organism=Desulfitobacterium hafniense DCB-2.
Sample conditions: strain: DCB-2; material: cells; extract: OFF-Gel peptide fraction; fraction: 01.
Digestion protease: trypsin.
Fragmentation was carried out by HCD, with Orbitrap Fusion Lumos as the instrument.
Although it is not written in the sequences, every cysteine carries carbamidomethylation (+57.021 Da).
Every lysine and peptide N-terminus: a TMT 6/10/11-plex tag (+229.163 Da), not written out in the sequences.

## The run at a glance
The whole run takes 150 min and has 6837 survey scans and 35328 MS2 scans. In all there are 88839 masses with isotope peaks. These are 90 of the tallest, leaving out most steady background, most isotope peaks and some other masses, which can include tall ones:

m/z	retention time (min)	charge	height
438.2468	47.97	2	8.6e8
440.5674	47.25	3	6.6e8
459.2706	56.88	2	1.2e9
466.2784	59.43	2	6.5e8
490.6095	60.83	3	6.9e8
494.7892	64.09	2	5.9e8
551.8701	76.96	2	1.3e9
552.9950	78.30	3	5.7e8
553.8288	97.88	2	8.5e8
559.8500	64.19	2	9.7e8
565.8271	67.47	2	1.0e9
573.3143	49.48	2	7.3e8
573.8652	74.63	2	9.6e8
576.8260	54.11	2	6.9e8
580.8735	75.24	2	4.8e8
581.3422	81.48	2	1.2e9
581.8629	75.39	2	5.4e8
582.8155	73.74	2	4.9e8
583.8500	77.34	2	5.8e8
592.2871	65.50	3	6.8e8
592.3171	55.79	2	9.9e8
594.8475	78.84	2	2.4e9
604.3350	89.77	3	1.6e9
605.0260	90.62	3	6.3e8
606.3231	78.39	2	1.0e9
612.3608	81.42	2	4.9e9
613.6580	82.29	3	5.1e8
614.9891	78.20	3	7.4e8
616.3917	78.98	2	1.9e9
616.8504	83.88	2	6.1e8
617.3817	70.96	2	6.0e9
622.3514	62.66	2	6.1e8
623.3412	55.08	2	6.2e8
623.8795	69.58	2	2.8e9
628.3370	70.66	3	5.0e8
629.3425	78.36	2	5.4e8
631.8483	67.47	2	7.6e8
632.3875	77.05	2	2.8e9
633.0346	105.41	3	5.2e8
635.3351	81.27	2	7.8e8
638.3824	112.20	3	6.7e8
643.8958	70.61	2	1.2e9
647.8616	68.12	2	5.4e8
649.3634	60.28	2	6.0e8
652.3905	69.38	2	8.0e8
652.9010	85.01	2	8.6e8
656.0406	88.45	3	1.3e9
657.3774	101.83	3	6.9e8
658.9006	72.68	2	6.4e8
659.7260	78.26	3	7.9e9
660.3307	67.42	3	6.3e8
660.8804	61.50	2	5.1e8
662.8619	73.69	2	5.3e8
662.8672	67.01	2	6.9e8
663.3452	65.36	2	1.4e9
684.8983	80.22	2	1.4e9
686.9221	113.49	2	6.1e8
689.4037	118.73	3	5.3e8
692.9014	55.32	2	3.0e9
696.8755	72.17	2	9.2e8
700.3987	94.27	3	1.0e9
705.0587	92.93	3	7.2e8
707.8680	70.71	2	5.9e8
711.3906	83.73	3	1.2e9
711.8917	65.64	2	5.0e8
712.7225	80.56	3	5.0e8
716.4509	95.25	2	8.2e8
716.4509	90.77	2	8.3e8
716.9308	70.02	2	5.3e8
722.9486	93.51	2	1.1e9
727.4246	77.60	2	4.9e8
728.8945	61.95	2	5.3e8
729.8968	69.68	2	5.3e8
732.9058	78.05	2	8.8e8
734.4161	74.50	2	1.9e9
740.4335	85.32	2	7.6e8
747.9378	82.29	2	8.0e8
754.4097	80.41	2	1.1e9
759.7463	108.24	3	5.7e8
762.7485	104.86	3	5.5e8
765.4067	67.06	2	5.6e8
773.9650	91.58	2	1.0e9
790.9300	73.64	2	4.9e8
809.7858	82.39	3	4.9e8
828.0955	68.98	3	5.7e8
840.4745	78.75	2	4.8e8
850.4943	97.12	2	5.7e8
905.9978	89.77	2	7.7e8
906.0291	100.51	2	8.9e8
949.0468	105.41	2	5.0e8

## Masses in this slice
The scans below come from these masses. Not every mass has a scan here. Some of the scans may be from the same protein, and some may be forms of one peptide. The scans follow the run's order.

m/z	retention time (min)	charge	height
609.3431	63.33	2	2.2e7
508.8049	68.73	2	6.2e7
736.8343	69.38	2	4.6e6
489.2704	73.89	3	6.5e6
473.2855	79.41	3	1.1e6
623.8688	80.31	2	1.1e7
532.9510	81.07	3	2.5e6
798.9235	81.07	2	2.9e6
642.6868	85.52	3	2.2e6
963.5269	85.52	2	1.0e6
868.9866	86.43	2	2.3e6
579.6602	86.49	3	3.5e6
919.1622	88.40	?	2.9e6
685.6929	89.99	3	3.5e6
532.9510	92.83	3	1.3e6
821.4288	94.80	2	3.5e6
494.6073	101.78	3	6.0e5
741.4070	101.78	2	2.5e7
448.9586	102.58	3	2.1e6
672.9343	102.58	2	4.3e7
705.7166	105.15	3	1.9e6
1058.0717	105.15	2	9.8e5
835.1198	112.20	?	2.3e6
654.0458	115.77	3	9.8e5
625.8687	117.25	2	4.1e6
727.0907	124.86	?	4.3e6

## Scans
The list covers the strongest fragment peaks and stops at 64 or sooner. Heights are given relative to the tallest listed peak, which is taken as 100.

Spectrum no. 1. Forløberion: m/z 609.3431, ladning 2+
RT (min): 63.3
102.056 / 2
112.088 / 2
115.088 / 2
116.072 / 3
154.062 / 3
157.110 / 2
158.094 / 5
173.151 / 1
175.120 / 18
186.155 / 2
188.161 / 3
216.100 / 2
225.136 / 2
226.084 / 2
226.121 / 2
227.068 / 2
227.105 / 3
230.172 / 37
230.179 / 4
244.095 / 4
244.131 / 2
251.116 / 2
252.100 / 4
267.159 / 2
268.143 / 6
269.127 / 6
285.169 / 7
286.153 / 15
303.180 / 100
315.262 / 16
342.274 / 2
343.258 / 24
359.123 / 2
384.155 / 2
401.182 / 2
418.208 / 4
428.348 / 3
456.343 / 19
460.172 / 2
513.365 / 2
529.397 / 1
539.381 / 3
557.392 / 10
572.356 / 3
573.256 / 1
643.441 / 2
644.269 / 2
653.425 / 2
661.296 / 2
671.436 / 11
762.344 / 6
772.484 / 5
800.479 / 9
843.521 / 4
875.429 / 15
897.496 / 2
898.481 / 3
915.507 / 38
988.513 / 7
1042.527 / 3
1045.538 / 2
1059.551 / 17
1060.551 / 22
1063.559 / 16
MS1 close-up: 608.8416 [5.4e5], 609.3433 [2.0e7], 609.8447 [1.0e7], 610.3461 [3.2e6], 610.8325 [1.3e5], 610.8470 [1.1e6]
Ranked matches:
* ILTNEDQR	firm, 99%
Protein: Phospho-2-dehydro-3-deoxyheptonate aldolase (Dhaf_2517, B8FUD1)
Labelled peaks: 102.056 [immonium E] | 112.088 [immonium R-NH3] | 157.110 [y1-H2O] | 158.094 [y1-NH3] | 175.120 [y1] | 216.100 [internal TN] | 226.084 [internal NE-H2O] | 230.172 [cleaved tag] | 244.095 [internal NE] | 285.169 [y2-H2O] | 286.153 [y2-NH3] | 303.180 [y2] | 315.262 [a1] | 343.258 [b1] | 359.123 [internal NED] | 401.182 [y3-NH3] | 418.208 [y3] | 428.348 [a2] | 456.343 [b2] | 460.172 [internal TNED] | 529.397 [a3] | 539.381 [b3-H2O] | 557.392 [b3] | 643.441 [a4] | 644.269 [y5-NH3] | 653.425 [b4-H2O] | 661.296 [y5] | 671.436 [b4] | 762.344 [y6] | 772.484 [a5] | 800.479 [b5] | 875.429 [y7] | 897.496 [b6-H2O] | 898.481 [b6-NH3] | 915.507 [b6]

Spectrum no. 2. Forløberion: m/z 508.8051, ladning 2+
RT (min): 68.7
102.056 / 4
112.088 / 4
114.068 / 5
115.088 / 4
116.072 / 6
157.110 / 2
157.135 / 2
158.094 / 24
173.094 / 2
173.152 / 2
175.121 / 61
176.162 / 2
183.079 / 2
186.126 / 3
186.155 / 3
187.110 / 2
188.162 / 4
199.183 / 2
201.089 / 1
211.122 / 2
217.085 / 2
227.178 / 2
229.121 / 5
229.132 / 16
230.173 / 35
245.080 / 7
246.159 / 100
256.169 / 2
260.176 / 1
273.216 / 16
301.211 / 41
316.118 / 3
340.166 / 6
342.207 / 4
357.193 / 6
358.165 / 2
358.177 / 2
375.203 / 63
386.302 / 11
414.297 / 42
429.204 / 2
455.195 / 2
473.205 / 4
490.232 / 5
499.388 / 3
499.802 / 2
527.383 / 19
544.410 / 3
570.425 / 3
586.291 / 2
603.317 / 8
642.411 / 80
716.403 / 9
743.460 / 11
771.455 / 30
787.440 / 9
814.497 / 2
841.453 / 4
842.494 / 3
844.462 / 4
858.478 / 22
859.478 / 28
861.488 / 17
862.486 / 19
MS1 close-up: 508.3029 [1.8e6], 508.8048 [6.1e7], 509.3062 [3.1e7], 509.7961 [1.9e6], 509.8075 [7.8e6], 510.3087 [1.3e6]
Ranked matches:
* AILDEAR	firm, 99%
Protein: YicC family protein (Dhaf_3896, B8FSC4)
Labelled peaks: 102.056 [immonium E] | 112.088 [immonium R-NH3] | 157.110 [y1-H2O] | 158.094 [y1-NH3] | 173.094 [internal EA-CO] | 175.121 [y1] | 183.079 [internal EA-H2O] | 199.183 [internal IL-CO] | 201.089 [internal EA] | 217.085 [internal DE-CO] | 227.178 [internal IL] | 229.121 [internal LD] | 229.132 [y2-NH3] | 230.173 [cleaved tag] | 245.080 [internal DE] | 246.159 [y2] | 273.216 [a1] | 301.211 [b1] | 316.118 [internal DEA] | 342.207 [internal ILD] | 357.193 [y3-H2O] | 358.165 [internal LDE] | 358.177 [y3-NH3] | 375.203 [y3] | 386.302 [a2] | 414.297 [b2] | 429.204 [internal LDEA] | 473.205 [y4-NH3] | 490.232 [y4] | 499.388 [a3] | 499.802 [parent-H2O^2+] | 527.383 [b3] | 586.291 [y5-NH3] | 603.317 [y5] | 642.411 [b4] | 716.403 [y6] | 743.460 [a5] | 771.455 [b5] | 814.497 [a6] | 842.494 [b6]

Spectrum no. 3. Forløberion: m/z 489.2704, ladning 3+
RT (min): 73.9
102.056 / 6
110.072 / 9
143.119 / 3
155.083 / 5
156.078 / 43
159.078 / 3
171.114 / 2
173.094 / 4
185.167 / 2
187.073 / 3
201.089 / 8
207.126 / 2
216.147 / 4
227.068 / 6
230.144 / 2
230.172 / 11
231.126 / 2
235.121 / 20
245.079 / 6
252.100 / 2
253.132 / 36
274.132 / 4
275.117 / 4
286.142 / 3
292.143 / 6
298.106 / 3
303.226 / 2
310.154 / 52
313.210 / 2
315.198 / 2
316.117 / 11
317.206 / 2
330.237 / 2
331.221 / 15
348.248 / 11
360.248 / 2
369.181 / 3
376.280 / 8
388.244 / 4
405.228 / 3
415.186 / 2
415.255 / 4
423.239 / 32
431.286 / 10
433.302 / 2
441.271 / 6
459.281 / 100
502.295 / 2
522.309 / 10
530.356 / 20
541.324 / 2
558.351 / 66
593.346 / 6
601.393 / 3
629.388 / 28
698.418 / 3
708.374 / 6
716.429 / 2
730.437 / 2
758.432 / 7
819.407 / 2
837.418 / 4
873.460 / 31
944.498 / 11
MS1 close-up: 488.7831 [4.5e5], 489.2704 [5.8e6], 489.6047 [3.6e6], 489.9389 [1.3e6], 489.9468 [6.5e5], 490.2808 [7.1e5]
Ranked matches: unassigned

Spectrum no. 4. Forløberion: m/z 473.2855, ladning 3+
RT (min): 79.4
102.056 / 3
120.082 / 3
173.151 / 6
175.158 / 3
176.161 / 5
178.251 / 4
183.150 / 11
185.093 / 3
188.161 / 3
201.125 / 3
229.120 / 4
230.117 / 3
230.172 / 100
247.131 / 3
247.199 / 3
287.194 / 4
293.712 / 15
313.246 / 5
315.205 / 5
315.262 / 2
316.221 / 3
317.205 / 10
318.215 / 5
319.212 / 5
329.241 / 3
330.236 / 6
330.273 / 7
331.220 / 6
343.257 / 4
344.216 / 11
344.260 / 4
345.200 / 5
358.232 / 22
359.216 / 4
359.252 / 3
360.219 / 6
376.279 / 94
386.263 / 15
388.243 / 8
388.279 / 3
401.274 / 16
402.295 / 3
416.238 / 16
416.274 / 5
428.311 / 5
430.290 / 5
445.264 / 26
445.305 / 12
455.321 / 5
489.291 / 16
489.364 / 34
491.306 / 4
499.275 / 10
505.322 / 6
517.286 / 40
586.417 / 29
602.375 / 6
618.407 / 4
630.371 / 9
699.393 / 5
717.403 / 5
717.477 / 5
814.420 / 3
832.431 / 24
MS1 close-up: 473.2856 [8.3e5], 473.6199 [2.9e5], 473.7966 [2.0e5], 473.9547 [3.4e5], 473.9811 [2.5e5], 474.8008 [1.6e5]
Ranked matches:
* GETLSDPLK	firm, 99%
Protein: Ribonuclease H (Dhaf_2944, B8FYP4)
Labelled peaks: 102.056 [immonium E] | 201.125 [internal LS] | 230.172 [cleaved tag] | 287.194 [b1] | 293.712 [y3^2+] | 359.252 [y1-NH3] | 376.279 [y1] | 388.243 [a2] | 416.238 [b2] | 489.291 [a3] | 489.364 [y2] | 499.275 [b3-H2O] | 517.286 [b3] | 586.417 [y3] | 602.375 [a4] | 630.371 [b4] | 699.393 [b5-H2O] | 717.403 [b5] | 814.420 [b6-H2O] | 832.431 [b6]

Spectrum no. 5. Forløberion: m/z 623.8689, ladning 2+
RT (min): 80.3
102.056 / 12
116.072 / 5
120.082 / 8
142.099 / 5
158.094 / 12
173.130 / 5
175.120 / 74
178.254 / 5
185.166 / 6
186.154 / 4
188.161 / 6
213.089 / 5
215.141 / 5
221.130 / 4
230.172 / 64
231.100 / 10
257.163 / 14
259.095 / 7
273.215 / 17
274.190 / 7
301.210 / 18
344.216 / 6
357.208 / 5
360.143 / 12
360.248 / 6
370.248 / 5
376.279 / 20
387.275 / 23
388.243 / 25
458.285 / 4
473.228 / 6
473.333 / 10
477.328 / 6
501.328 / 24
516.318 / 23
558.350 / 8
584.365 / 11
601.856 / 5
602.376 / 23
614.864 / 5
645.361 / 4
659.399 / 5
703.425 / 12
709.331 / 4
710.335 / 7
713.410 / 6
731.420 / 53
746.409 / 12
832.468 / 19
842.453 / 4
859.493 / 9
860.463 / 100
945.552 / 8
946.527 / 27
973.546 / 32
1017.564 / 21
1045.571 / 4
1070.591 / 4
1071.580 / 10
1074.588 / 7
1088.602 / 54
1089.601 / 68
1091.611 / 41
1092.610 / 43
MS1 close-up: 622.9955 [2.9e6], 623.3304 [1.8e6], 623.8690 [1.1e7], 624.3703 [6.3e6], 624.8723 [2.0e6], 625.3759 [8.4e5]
Ranked matches:
* ASITEELVR	firm, 99%
Protein: YicC family protein (Dhaf_3896, B8FSC4)
Labelled peaks: 102.056 [immonium E] | 158.094 [y1-NH3] | 175.120 [y1] | 213.089 [internal TE-H2O] | 215.141 [internal IT] | 230.172 [cleaved tag] | 231.100 [internal TE] | 257.163 [y2-NH3] | 259.095 [internal EE] | 273.215 [a1] | 274.190 [y2] | 301.210 [b1] | 360.143 [internal TEE] | 360.248 [a2] | 370.248 [y3-NH3] | 387.275 [y3] | 388.243 [b2] | 473.228 [internal ITEE] | 473.333 [a3] | 501.328 [b3] | 516.318 [y4] | 584.365 [b4-H2O] | 602.376 [b4] | 614.864 [parent-H2O^2+] | 645.361 [y5] | 703.425 [a5] | 713.410 [b5-H2O] | 731.420 [b5] | 746.409 [y6] | 832.468 [a6] | 842.453 [b6-H2O] | 859.493 [y7] | 860.463 [b6] | 945.552 [a7] | 946.527 [y8] | 973.546 [b7]

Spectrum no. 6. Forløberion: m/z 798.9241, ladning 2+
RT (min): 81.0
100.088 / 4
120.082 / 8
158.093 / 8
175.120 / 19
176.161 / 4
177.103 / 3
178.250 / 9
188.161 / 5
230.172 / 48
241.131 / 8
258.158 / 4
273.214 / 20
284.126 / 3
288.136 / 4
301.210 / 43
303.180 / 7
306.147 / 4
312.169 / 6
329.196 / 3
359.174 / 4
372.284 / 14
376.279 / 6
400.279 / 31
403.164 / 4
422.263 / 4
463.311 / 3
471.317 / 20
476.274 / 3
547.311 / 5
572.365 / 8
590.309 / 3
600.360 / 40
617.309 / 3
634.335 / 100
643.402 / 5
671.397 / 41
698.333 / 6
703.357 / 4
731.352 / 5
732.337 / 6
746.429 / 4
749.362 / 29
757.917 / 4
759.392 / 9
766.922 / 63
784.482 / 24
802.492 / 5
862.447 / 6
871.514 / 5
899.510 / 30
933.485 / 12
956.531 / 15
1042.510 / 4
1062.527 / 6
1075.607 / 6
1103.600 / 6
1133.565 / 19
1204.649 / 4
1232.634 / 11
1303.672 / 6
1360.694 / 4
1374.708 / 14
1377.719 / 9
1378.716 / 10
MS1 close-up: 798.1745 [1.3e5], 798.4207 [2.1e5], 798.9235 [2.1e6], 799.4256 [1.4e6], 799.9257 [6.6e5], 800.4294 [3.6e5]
Ranked matches:
* AVAEALN[Deamidated]GFTAM[Oxidation]R	firm, 99%
Protein: YicC family protein (Dhaf_3896, B8FSC4)
Labelled peaks: 120.082 [immonium F] | 158.093 [y1-NH3] | 175.120 [y1] | 230.172 [cleaved tag] | 258.158 [y2-CH4SO] | 273.214 [a1] | 288.136 [internal GFT-H2O] | 301.210 [b1] | 306.147 [internal GFT] | 329.196 [y3-CH4SO] | 372.284 [a2] | 400.279 [b2] | 471.317 [b3] | 572.365 [a4] | 600.360 [b4] | 634.335 [y6-CH4SO] | 643.402 [a5] | 671.397 [b5] | 698.333 [y6] | 749.362 [y7-CH4SO] | 766.922 [parent-CH4SO^2+] | 784.482 [b6] | 862.447 [y8-CH4SO] | 871.514 [a7] | 899.510 [b7] | 933.485 [y9-CH4SO] | 956.531 [b8] | 1062.527 [y10-CH4SO] | 1075.607 [a9] | 1103.600 [b9] | 1133.565 [y11-CH4SO] | 1204.649 [b10] | 1232.634 [y12-CH4SO]

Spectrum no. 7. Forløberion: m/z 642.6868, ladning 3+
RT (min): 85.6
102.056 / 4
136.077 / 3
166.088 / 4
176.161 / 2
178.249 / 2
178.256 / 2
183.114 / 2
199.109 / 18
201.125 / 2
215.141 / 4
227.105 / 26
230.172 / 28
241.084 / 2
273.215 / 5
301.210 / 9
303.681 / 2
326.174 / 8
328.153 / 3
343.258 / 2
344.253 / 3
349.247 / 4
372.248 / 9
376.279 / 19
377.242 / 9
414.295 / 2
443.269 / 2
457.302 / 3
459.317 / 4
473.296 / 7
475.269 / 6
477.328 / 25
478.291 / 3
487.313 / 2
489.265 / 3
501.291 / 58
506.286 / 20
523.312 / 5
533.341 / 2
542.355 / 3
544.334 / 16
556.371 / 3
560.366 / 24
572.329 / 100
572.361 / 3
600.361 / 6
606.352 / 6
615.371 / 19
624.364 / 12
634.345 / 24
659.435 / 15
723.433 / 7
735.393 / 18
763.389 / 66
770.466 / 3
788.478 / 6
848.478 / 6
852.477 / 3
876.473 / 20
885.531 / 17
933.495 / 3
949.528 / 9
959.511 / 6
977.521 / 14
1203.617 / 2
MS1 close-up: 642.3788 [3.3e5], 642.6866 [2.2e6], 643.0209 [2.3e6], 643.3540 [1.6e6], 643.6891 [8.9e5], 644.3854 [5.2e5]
Ranked matches:
* FEQEITPEVM[Oxidation]TK	firm, 99%
Protein: Endolytic murein transglycosylase (mltG, B8FQB6)
Labelled peaks: 102.056 [immonium E] | 230.172 [cleaved tag] | 303.681 [y3-H2O^2+] | 326.174 [internal PEV] | 328.153 [internal TPE] | 349.247 [a1] | 376.279 [y1] | 377.242 [b1] | 443.269 [y6-CH4SO^2+] | 459.317 [y2-H2O] | 475.269 [y6^2+] | 477.328 [y2] | 478.291 [a2] | 506.286 [b2] | 560.366 [y3-CH4SO] | 606.352 [a3] | 624.364 [y3] | 634.345 [b3] | 659.435 [y4-CH4SO] | 723.433 [y4] | 735.393 [a4] | 763.389 [b4] | 788.478 [y5-CH4SO] | 848.478 [a5] | 852.477 [y5] | 876.473 [b5] | 885.531 [y6-CH4SO] | 949.528 [y6] | 959.511 [b6-H2O] | 977.521 [b6] | 1203.617 [b8]

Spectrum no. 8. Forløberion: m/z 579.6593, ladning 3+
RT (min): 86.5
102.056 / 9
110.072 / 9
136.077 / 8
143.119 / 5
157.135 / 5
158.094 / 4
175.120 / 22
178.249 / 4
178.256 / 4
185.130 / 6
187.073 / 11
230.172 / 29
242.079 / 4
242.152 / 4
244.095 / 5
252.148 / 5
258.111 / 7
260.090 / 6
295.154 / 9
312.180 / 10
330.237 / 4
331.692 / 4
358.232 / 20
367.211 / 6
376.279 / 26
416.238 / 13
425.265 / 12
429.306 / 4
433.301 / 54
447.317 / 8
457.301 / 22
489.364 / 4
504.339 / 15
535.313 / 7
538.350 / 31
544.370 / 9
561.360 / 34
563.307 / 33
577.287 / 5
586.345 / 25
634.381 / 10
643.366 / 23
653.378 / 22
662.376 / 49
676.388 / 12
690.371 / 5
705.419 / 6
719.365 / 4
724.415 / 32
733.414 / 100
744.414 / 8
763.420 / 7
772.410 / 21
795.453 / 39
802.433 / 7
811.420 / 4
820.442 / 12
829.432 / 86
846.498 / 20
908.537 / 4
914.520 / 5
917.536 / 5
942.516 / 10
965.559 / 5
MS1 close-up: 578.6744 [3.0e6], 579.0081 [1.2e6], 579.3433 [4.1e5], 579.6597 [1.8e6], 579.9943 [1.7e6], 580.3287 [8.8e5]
Ranked matches:
* QVEGEGLAADLLHR	firm, 99%
Protein: YicC family protein (Dhaf_3896, B8FSC4)
Labelled peaks: 102.056 [immonium E] | 110.072 [immonium H] | 157.135 [internal LA-CO] | 158.094 [y1-NH3] | 175.120 [y1] | 185.130 [internal LA] | 187.073 [internal EG] | 230.172 [cleaved tag] | 242.152 [internal GLA] | 244.095 [internal GEG] | 258.111 [internal AAD] | 295.154 [y2-NH3] | 312.180 [y2] | 330.237 [a1] | 358.232 [b1] | 425.265 [y3] | 429.306 [a2] | 457.301 [b2] | 538.350 [y4] | 586.345 [b3] | 643.366 [b4] | 653.378 [y5] | 690.371 [y13^2+] | 724.415 [y6] | 744.414 [a5] | 772.410 [b5] | 795.453 [y7] | 811.420 [b6-H2O] | 829.432 [b6] | 908.537 [y8] | 914.520 [a7] | 942.516 [b7] | 965.559 [y9]

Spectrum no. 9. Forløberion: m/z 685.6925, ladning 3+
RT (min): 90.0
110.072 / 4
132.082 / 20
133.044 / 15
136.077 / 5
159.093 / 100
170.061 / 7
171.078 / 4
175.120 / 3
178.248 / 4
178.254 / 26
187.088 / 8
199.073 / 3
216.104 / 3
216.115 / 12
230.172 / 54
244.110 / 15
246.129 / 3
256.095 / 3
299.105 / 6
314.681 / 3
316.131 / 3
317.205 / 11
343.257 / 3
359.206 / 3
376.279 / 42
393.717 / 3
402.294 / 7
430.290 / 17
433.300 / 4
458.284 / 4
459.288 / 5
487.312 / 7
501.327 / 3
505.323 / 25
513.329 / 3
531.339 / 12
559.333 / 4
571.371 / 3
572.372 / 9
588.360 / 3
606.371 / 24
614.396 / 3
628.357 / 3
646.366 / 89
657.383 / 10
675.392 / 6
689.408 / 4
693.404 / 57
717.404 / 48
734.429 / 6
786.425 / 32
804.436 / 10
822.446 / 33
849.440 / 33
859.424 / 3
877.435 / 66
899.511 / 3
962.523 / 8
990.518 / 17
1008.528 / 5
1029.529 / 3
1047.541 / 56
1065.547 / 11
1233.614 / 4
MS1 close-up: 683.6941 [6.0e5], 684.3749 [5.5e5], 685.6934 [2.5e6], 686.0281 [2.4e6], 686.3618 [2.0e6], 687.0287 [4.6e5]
Ranked matches:
* SITDACLGWESTEK	firm, 99%
Protein: Phospho-2-dehydro-3-deoxyheptonate aldolase (Dhaf_2517, B8FUD1)
Labelled peaks: 133.044 [immonium C(cam)] | 159.093 [immonium W] | 216.115 [internal GW-CO] | 230.172 [cleaved tag] | 244.110 [internal GW] | 316.131 [internal WE] | 317.205 [b1] | 376.279 [y1] | 402.294 [a2] | 430.290 [b2] | 487.312 [y2-H2O] | 505.323 [y2] | 513.329 [b3-H2O] | 531.339 [b3] | 588.360 [y3-H2O] | 606.371 [y3] | 628.357 [b4-H2O] | 646.366 [b4] | 675.392 [y4-H2O] | 689.408 [a5] | 693.404 [y4] | 717.404 [b5] | 804.436 [y5-H2O] | 822.446 [y5] | 849.440 [a6] | 859.424 [b6-H2O] | 877.435 [b6] | 962.523 [a7] | 990.518 [b7] | 1008.528 [y6] | 1029.529 [b8-H2O] | 1047.541 [b8] | 1065.547 [y7] | 1233.614 [b9]

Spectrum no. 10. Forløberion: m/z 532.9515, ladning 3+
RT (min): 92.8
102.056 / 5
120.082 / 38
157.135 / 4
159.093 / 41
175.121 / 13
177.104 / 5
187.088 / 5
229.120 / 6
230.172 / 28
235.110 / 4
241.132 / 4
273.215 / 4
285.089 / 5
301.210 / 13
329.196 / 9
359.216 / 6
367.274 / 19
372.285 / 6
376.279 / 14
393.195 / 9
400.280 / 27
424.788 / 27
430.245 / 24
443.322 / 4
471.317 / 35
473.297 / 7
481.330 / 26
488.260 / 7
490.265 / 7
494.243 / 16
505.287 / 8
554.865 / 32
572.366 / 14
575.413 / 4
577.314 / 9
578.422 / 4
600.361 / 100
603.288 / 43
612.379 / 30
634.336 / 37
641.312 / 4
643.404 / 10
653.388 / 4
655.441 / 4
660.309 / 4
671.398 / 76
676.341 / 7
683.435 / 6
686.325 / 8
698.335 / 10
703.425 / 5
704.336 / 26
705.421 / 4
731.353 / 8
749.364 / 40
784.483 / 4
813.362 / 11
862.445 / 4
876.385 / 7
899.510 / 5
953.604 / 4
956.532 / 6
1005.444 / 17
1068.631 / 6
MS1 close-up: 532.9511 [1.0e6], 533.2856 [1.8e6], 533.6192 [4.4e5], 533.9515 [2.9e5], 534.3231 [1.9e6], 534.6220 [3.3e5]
The same neutral mass as scan 6, in a different charge state, but 12 min later. Shared peaks include scan 6's b3, b4, b5, b6, b7, b8, y1 and y6.
Ranked matches:
* AVAEALN[Deamidated]GFTAM[Oxidation]R	firm, 99%
Protein: YicC family protein (Dhaf_3896, B8FSC4)
Labelled peaks: 102.056 [immonium E] | 120.082 [immonium F] | 175.121 [y1] | 230.172 [cleaved tag] | 273.215 [a1] | 301.210 [b1] | 329.196 [y3-CH4SO] | 372.285 [a2] | 393.195 [y3] | 400.280 [b2] | 430.245 [y4-CH4SO] | 443.322 [a3] | 471.317 [b3] | 494.243 [y4] | 572.366 [a4] | 577.314 [y5-CH4SO] | 600.361 [b4] | 634.336 [y6-CH4SO] | 641.312 [y5] | 643.404 [a5] | 653.388 [b5-H2O] | 671.398 [b5] | 698.335 [y6] | 749.364 [y7-CH4SO] | 784.483 [b6] | 813.362 [y7] | 862.445 [y8-CH4SO] | 899.510 [b7] | 956.532 [b8]

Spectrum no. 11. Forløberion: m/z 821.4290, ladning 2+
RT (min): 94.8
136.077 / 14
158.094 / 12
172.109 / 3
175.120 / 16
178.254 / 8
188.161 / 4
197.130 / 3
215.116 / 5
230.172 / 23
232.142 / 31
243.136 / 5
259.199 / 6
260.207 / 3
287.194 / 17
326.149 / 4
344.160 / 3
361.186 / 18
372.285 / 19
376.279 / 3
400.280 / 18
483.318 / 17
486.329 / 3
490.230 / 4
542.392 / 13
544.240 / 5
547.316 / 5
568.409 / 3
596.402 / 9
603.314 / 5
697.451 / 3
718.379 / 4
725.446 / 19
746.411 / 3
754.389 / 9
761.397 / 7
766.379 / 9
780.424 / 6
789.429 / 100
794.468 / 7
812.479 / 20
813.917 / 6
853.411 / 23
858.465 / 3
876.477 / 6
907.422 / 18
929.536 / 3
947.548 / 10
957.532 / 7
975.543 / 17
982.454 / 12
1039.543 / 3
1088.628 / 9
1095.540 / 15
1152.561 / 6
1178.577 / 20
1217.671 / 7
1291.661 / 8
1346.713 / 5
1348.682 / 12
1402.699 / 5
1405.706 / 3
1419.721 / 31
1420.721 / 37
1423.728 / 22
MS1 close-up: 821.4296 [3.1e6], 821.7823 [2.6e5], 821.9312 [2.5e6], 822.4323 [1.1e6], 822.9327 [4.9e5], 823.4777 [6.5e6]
Ranked matches:
* GLM[Oxidation]IESYLEEGR	firm, 99%
Protein: Phospho-2-dehydro-3-deoxyheptonate aldolase (Dhaf_2517, B8FUD1)
Labelled peaks: 136.077 [immonium Y] | 158.094 [y1-NH3] | 175.120 [y1] | 215.116 [y2-NH3] | 230.172 [cleaved tag] | 232.142 [y2] | 243.136 [internal IE] | 259.199 [a1] | 287.194 [b1] | 344.160 [y3-NH3] | 361.186 [y3] | 372.285 [a2] | 400.280 [b2] | 483.318 [b3-CH4SO] | 490.230 [y4] | 547.316 [b3] | 596.402 [b4-CH4SO] | 603.314 [y5] | 725.446 [b5-CH4SO] | 766.379 [y6] | 789.429 [parent-CH4SO^2+] | 812.479 [b6-CH4SO] | 853.411 [y7] | 858.465 [b6-H2O] | 876.477 [b6] | 975.543 [b7-CH4SO] | 982.454 [y8] | 1039.543 [b7] | 1088.628 [b8-CH4SO] | 1095.540 [y9] | 1178.577 [y10-CH4SO] | 1217.671 [b9-CH4SO] | 1291.661 [y11-CH4SO] | 1346.713 [b10-CH4SO]

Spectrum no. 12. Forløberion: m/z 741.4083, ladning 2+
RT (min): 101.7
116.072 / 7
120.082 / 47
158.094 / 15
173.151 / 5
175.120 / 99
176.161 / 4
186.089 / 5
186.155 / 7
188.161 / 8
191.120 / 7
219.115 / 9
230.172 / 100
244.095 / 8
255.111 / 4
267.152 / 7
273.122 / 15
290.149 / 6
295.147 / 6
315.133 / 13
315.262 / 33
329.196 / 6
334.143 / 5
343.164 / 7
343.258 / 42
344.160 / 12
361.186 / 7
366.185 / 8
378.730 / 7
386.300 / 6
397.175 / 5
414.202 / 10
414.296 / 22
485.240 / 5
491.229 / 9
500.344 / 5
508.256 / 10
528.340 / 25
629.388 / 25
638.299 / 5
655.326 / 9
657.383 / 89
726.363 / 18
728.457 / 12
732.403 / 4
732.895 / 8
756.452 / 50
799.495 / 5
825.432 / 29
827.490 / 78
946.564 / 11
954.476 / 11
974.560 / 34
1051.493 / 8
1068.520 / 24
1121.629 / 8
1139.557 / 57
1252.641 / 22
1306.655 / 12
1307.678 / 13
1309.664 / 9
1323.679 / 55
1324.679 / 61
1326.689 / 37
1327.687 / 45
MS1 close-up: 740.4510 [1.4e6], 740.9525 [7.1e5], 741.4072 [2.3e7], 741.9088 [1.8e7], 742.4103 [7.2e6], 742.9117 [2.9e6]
Ranked matches:
* LANEVAFFADR	firm, 99%
Protein: YicC family protein (Dhaf_3896, B8FSC4)
Labelled peaks: 120.082 [immonium F] | 158.094 [y1-NH3] | 175.120 [y1] | 186.089 [internal AN] | 191.120 [internal AF-CO] | 219.115 [internal AF] | 230.172 [cleaved tag] | 244.095 [internal NE] | 267.152 [internal FF-CO] | 273.122 [y2-NH3] | 290.149 [y2] | 295.147 [internal FF] | 315.133 [internal ANE] | 315.262 [a1] | 334.143 [internal FAD] | 343.164 [internal NEV] | 343.258 [b1] | 344.160 [y3-NH3] | 361.186 [y3] | 366.185 [internal AFF] | 386.300 [a2] | 414.202 [internal ANEV] | 414.296 [b2] | 491.229 [y4-NH3] | 500.344 [a3] | 508.256 [y4] | 528.340 [b3] | 629.388 [a4] | 638.299 [y5-NH3] | 655.326 [y5] | 657.383 [b4] | 726.363 [y6] | 728.457 [a5] | 732.403 [parent-H2O^2+] | 732.895 [parent-NH3^2+] | 756.452 [b5] | 799.495 [a6] | 825.432 [y7] | 827.490 [b6] | 946.564 [a7] | 954.476 [y8] | 974.560 [b7] | 1051.493 [y9-NH3] | 1068.520 [y9] | 1121.629 [b8] | 1139.557 [y10]

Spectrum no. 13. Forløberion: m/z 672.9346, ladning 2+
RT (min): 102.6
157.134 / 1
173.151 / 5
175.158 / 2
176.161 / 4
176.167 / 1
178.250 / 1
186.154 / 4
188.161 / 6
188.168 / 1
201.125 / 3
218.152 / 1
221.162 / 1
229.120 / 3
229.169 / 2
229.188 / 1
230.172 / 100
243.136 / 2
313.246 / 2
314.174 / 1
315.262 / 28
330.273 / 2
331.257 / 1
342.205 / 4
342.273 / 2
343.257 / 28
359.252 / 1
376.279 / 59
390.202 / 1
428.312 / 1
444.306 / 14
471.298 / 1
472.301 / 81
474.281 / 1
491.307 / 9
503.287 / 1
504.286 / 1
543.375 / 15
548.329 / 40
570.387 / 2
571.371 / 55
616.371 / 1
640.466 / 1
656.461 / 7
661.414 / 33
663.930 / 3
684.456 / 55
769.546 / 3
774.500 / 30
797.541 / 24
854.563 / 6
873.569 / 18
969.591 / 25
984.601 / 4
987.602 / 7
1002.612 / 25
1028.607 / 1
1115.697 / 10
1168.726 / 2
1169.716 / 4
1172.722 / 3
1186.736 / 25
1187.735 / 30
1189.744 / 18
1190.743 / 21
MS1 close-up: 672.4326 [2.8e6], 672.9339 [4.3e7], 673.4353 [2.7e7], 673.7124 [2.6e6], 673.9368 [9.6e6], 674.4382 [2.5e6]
Ranked matches:
* IEVLLGDK	firm, 99%
Protein: YicC family protein (Dhaf_3896, B8FSC4)
Labelled peaks: 201.125 [internal EV-CO] | 229.120 [internal EV] | 230.172 [cleaved tag] | 315.262 [a1] | 342.205 [internal EVL] | 343.257 [b1] | 359.252 [y1-NH3] | 376.279 [y1] | 444.306 [a2] | 472.301 [b2] | 474.281 [y2-NH3] | 491.307 [y2] | 543.375 [a3] | 548.329 [y3] | 571.371 [b3] | 656.461 [a4] | 661.414 [y4] | 663.930 [parent-H2O^2+] | 684.456 [b4] | 769.546 [a5] | 774.500 [y5] | 797.541 [b5] | 854.563 [b6] | 873.569 [y6] | 969.591 [b7] | 984.601 [y7-H2O] | 1002.612 [y7]

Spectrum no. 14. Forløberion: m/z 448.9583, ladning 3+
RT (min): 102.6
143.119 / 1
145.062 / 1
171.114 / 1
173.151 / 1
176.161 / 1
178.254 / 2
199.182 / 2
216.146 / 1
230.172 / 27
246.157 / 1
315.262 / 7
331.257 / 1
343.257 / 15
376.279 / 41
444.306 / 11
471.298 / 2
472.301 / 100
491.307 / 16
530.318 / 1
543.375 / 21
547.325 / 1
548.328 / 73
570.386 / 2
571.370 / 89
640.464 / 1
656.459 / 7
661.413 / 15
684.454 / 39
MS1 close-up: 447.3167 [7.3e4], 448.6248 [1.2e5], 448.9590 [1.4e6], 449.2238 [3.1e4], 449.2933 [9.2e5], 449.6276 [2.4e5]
Same neutral mass as scan 13, in a different charge state and at about the same time. Recurring here: that scan's b1, b2, b3, b4, y1, y2, y3 and y4.
Ranked matches:
* IEVLLGDK	firm, 99%
Protein: YicC family protein (Dhaf_3896, B8FSC4)
Labelled peaks: 143.119 [internal LG-CO] | 171.114 [internal LG] | 230.172 [cleaved tag] | 246.157 [y2^2+] | 315.262 [a1] | 343.257 [b1] | 376.279 [y1] | 444.306 [a2] | 472.301 [b2] | 491.307 [y2] | 530.318 [y3-H2O] | 543.375 [a3] | 548.328 [y3] | 571.370 [b3] | 656.459 [a4] | 661.413 [y4] | 684.454 [b4]

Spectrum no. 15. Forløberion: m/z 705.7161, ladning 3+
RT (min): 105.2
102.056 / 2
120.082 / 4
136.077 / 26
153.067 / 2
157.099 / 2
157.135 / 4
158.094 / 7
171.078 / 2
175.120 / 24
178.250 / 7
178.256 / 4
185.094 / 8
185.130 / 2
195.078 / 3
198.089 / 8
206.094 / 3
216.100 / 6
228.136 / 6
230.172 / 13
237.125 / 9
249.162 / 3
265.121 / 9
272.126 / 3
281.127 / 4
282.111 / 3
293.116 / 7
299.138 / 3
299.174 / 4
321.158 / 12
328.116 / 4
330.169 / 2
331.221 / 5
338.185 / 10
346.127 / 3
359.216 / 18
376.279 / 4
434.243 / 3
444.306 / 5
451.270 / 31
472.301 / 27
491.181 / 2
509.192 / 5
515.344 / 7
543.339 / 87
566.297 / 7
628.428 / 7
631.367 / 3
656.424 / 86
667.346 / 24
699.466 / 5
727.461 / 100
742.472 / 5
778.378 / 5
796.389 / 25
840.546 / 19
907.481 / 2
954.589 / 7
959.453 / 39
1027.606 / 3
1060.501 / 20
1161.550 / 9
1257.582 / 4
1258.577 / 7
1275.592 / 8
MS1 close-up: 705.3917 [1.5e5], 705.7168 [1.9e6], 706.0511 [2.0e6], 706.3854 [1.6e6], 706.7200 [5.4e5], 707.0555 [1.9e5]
Ranked matches:
* ELALALNTTYETDIYR	firm, 99%
Protein: YicC family protein (Dhaf_3896, B8FSC4)
Labelled peaks: 102.056 [immonium E] | 136.077 [immonium Y] | 157.135 [internal LA-CO] | 158.094 [y1-NH3] | 175.120 [y1] | 185.130 [internal LA] | 198.089 [internal NT-H2O] | 216.100 [internal NT] | 228.136 [internal LN] | 230.172 [cleaved tag] | 237.125 [internal TY-CO] | 265.121 [internal TY] | 293.116 [internal YE] | 299.174 [internal ALN] | 321.158 [y2-NH3] | 328.116 [internal ETD-H2O] | 330.169 [internal TDI] | 331.221 [a1] | 338.185 [y2] | 346.127 [internal ETD] | 359.216 [b1] | 434.243 [y3-NH3] | 444.306 [a2] | 451.270 [y3] | 472.301 [b2] | 509.192 [internal YETD] | 515.344 [a3] | 543.339 [b3] | 566.297 [y4] | 628.428 [a4] | 656.424 [b4] | 667.346 [y5] | 699.466 [a5] | 727.461 [b5] | 778.378 [y6-H2O] | 796.389 [y6] | 840.546 [b6] | 954.589 [b7] | 959.453 [y7] | 1060.501 [y8] | 1161.550 [y9] | 1257.582 [y10-H2O] | 1258.577 [y10-NH3] | 1275.592 [y10]

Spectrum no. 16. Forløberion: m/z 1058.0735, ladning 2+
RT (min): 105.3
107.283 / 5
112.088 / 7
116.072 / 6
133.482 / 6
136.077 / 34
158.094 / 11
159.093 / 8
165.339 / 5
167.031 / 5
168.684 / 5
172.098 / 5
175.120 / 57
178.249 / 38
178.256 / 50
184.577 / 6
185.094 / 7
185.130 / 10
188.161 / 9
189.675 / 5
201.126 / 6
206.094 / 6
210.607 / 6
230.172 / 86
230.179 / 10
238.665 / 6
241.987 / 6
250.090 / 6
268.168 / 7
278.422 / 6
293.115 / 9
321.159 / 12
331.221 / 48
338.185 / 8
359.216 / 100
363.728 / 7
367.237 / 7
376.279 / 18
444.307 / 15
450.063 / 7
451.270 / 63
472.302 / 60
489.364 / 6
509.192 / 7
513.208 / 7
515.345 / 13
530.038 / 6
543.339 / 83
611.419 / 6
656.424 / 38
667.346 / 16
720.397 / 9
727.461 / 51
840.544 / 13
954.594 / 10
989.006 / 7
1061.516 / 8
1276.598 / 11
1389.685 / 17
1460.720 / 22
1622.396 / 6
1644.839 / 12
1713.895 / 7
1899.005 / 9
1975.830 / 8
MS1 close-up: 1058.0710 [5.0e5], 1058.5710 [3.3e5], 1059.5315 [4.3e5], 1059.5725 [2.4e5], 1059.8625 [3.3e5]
Same neutral mass as scan 15, in a different charge state and at about the same time. Shared peaks include scan 15's b4, b5, b6, b7, y1, y2, y3 and y5.
Ranked matches:
* ELALALNTTYETDIYR	firm, 99%
Protein: YicC family protein (Dhaf_3896, B8FSC4)
Labelled peaks: 112.088 [immonium R-NH3] | 136.077 [immonium Y] | 158.094 [y1-NH3] | 175.120 [y1] | 185.130 [internal LA] | 230.172 [cleaved tag] | 293.115 [internal YE] | 321.159 [y2-NH3] | 331.221 [a1] | 338.185 [y2] | 359.216 [b1] | 444.307 [a2] | 451.270 [y3] | 472.302 [b2] | 509.192 [internal YETD] | 515.345 [a3] | 543.339 [b3] | 656.424 [b4] | 667.346 [y5] | 727.461 [b5] | 840.544 [b6] | 954.594 [b7]

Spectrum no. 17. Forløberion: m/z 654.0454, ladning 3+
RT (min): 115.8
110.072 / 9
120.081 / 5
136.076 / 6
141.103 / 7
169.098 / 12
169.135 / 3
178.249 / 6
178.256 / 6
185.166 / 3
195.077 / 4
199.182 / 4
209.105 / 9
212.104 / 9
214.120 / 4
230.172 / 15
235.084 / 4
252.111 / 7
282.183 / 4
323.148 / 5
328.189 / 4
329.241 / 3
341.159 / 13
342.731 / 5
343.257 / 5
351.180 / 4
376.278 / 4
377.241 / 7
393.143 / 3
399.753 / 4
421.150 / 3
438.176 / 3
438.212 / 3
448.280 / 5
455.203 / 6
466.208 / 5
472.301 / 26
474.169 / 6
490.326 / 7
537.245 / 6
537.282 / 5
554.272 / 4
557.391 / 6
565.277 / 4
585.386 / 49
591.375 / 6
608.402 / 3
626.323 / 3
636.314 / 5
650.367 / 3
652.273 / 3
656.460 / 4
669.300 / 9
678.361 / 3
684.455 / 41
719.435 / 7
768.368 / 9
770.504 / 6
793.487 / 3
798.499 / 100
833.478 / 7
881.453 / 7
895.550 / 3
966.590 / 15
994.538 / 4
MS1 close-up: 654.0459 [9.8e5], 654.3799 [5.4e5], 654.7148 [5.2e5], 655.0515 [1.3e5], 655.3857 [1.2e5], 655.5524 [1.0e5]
Ranked matches:
* LELVNPAIIVDVNHAN	firm, 99%
Protein: Phospho-2-dehydro-3-deoxyheptonate aldolase (Dhaf_2517, B8FUD1)
Labelled peaks: 110.072 [immonium H] | 141.103 [internal PA-CO] | 169.098 [internal PA] | 209.105 [internal HA] | 212.104 [internal NP] | 214.120 [internal VN] | 230.172 [cleaved tag] | 252.111 [internal NH] | 282.183 [internal PAI] | 323.148 [y3-H2O] | 328.189 [internal IVD] | 341.159 [y3] | 343.257 [b1] | 351.180 [internal VNH] | 438.176 [y4-NH3] | 455.203 [y4] | 466.208 [internal DVNH] | 472.301 [b2] | 537.245 [y5-NH3] | 554.272 [y5] | 557.391 [a3] | 585.386 [b3] | 652.273 [y6-NH3] | 656.460 [a4] | 669.300 [y6] | 684.455 [b4] | 768.368 [y7] | 770.504 [a5] | 798.499 [b5] | 881.453 [y8] | 895.550 [b6] | 966.590 [b7] | 994.538 [y9]

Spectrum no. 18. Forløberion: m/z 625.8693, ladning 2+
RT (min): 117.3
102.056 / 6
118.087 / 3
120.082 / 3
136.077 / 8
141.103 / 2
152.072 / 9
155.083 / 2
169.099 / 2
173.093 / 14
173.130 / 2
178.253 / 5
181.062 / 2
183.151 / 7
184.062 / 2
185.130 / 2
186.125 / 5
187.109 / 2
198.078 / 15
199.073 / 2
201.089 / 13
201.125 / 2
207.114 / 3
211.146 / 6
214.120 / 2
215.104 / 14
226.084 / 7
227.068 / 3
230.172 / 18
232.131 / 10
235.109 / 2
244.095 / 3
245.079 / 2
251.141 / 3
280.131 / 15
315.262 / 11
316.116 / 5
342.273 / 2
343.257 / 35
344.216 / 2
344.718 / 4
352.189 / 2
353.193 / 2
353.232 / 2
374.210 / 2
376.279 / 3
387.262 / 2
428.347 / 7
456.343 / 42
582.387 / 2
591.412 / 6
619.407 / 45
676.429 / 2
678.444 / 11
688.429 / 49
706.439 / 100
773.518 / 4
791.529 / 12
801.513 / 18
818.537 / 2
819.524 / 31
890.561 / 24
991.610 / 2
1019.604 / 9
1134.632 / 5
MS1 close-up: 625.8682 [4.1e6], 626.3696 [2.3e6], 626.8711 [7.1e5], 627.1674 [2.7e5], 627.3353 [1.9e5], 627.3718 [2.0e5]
Ranked matches:
* LIYSIAENV	firm, 99%
Protein: Phospho-2-dehydro-3-deoxyheptonate aldolase (Dhaf_2517, B8FUD1)
Labelled peaks: 102.056 [immonium E] | 118.087 [y1] | 136.077 [immonium Y] | 173.093 [internal AE-CO] | 173.130 [internal SI-CO] | 185.130 [internal IA] | 201.089 [internal AE] | 201.125 [internal SI] | 214.120 [y2-H2O] | 215.104 [y2-NH3] | 226.084 [internal EN-H2O] | 230.172 [cleaved tag] | 232.131 [y2] | 244.095 [internal EN] | 315.262 [a1] | 343.257 [b1] | 428.347 [a2] | 456.343 [b2] | 591.412 [a3] | 619.407 [b3] | 678.444 [a4] | 688.429 [b4-H2O] | 706.439 [b4] | 791.529 [a5] | 801.513 [b5-H2O] | 819.524 [b5] | 890.561 [b6] | 991.610 [a7] | 1019.604 [b7]

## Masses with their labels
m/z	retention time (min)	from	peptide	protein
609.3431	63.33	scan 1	ILTNEDQR	Phospho-2-dehydro-3-deoxyheptonate aldolase (B8FUD1)
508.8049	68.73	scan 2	AILDEAR	YicC family protein (B8FSC4)
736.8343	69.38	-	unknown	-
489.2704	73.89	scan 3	unknown	-
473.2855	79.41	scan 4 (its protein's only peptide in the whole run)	GETLSDPLK	Ribonuclease H (B8FYP4) (rests on one peptide)
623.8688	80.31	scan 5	ASITEELVR	YicC family protein (B8FSC4)
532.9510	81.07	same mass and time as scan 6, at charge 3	AVAEALN[Deamidated]GFTAM[Oxidation]R	YicC family protein (B8FSC4)
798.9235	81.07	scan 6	AVAEALN[Deamidated]GFTAM[Oxidation]R	YicC family protein (B8FSC4)
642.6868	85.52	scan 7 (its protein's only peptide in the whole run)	FEQEITPEVM[Oxidation]TK	mltG (rests on one peptide)
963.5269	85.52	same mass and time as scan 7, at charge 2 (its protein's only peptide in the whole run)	FEQEITPEVM[Oxidation]TK	mltG (rests on one peptide)
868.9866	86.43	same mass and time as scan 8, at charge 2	QVEGEGLAADLLHR	YicC family protein (B8FSC4)
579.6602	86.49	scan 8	QVEGEGLAADLLHR	YicC family protein (B8FSC4)
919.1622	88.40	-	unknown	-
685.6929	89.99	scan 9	SITDACLGWESTEK	Phospho-2-dehydro-3-deoxyheptonate aldolase (B8FUD1)
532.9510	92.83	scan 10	AVAEALN[Deamidated]GFTAM[Oxidation]R	YicC family protein (B8FSC4)
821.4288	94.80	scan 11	GLM[Oxidation]IESYLEEGR	Phospho-2-dehydro-3-deoxyheptonate aldolase (B8FUD1)
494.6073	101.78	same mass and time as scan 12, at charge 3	LANEVAFFADR	YicC family protein (B8FSC4)
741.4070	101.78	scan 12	LANEVAFFADR	YicC family protein (B8FSC4)
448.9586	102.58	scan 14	IEVLLGDK	YicC family protein (B8FSC4)
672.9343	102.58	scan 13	IEVLLGDK	YicC family protein (B8FSC4)
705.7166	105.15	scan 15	ELALALNTTYETDIYR	YicC family protein (B8FSC4)
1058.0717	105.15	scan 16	ELALALNTTYETDIYR	YicC family protein (B8FSC4)
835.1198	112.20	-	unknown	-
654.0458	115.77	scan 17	LELVNPAIIVDVNHAN	Phospho-2-dehydro-3-deoxyheptonate aldolase (B8FUD1)
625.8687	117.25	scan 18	LIYSIAENV	Phospho-2-dehydro-3-deoxyheptonate aldolase (B8FUD1)
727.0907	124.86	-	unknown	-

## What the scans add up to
- Scans 1, 9, 11, 17 and 18: 5 peptides of Phospho-2-dehydro-3-deoxyheptonate aldolase (Dhaf_2517, B8FUD1). These scans cover residues 39-46, 252-267, 298-309 and 320-342 of its 342 residues.
- Scans 2, 5, 6, 8, 10, 12, 13, 14, 15 and 16: 7 peptides of YicC family protein (Dhaf_3896, B8FSC4). These scans cover residues 90-105, 132-158 and 188-222 of its 289 residues.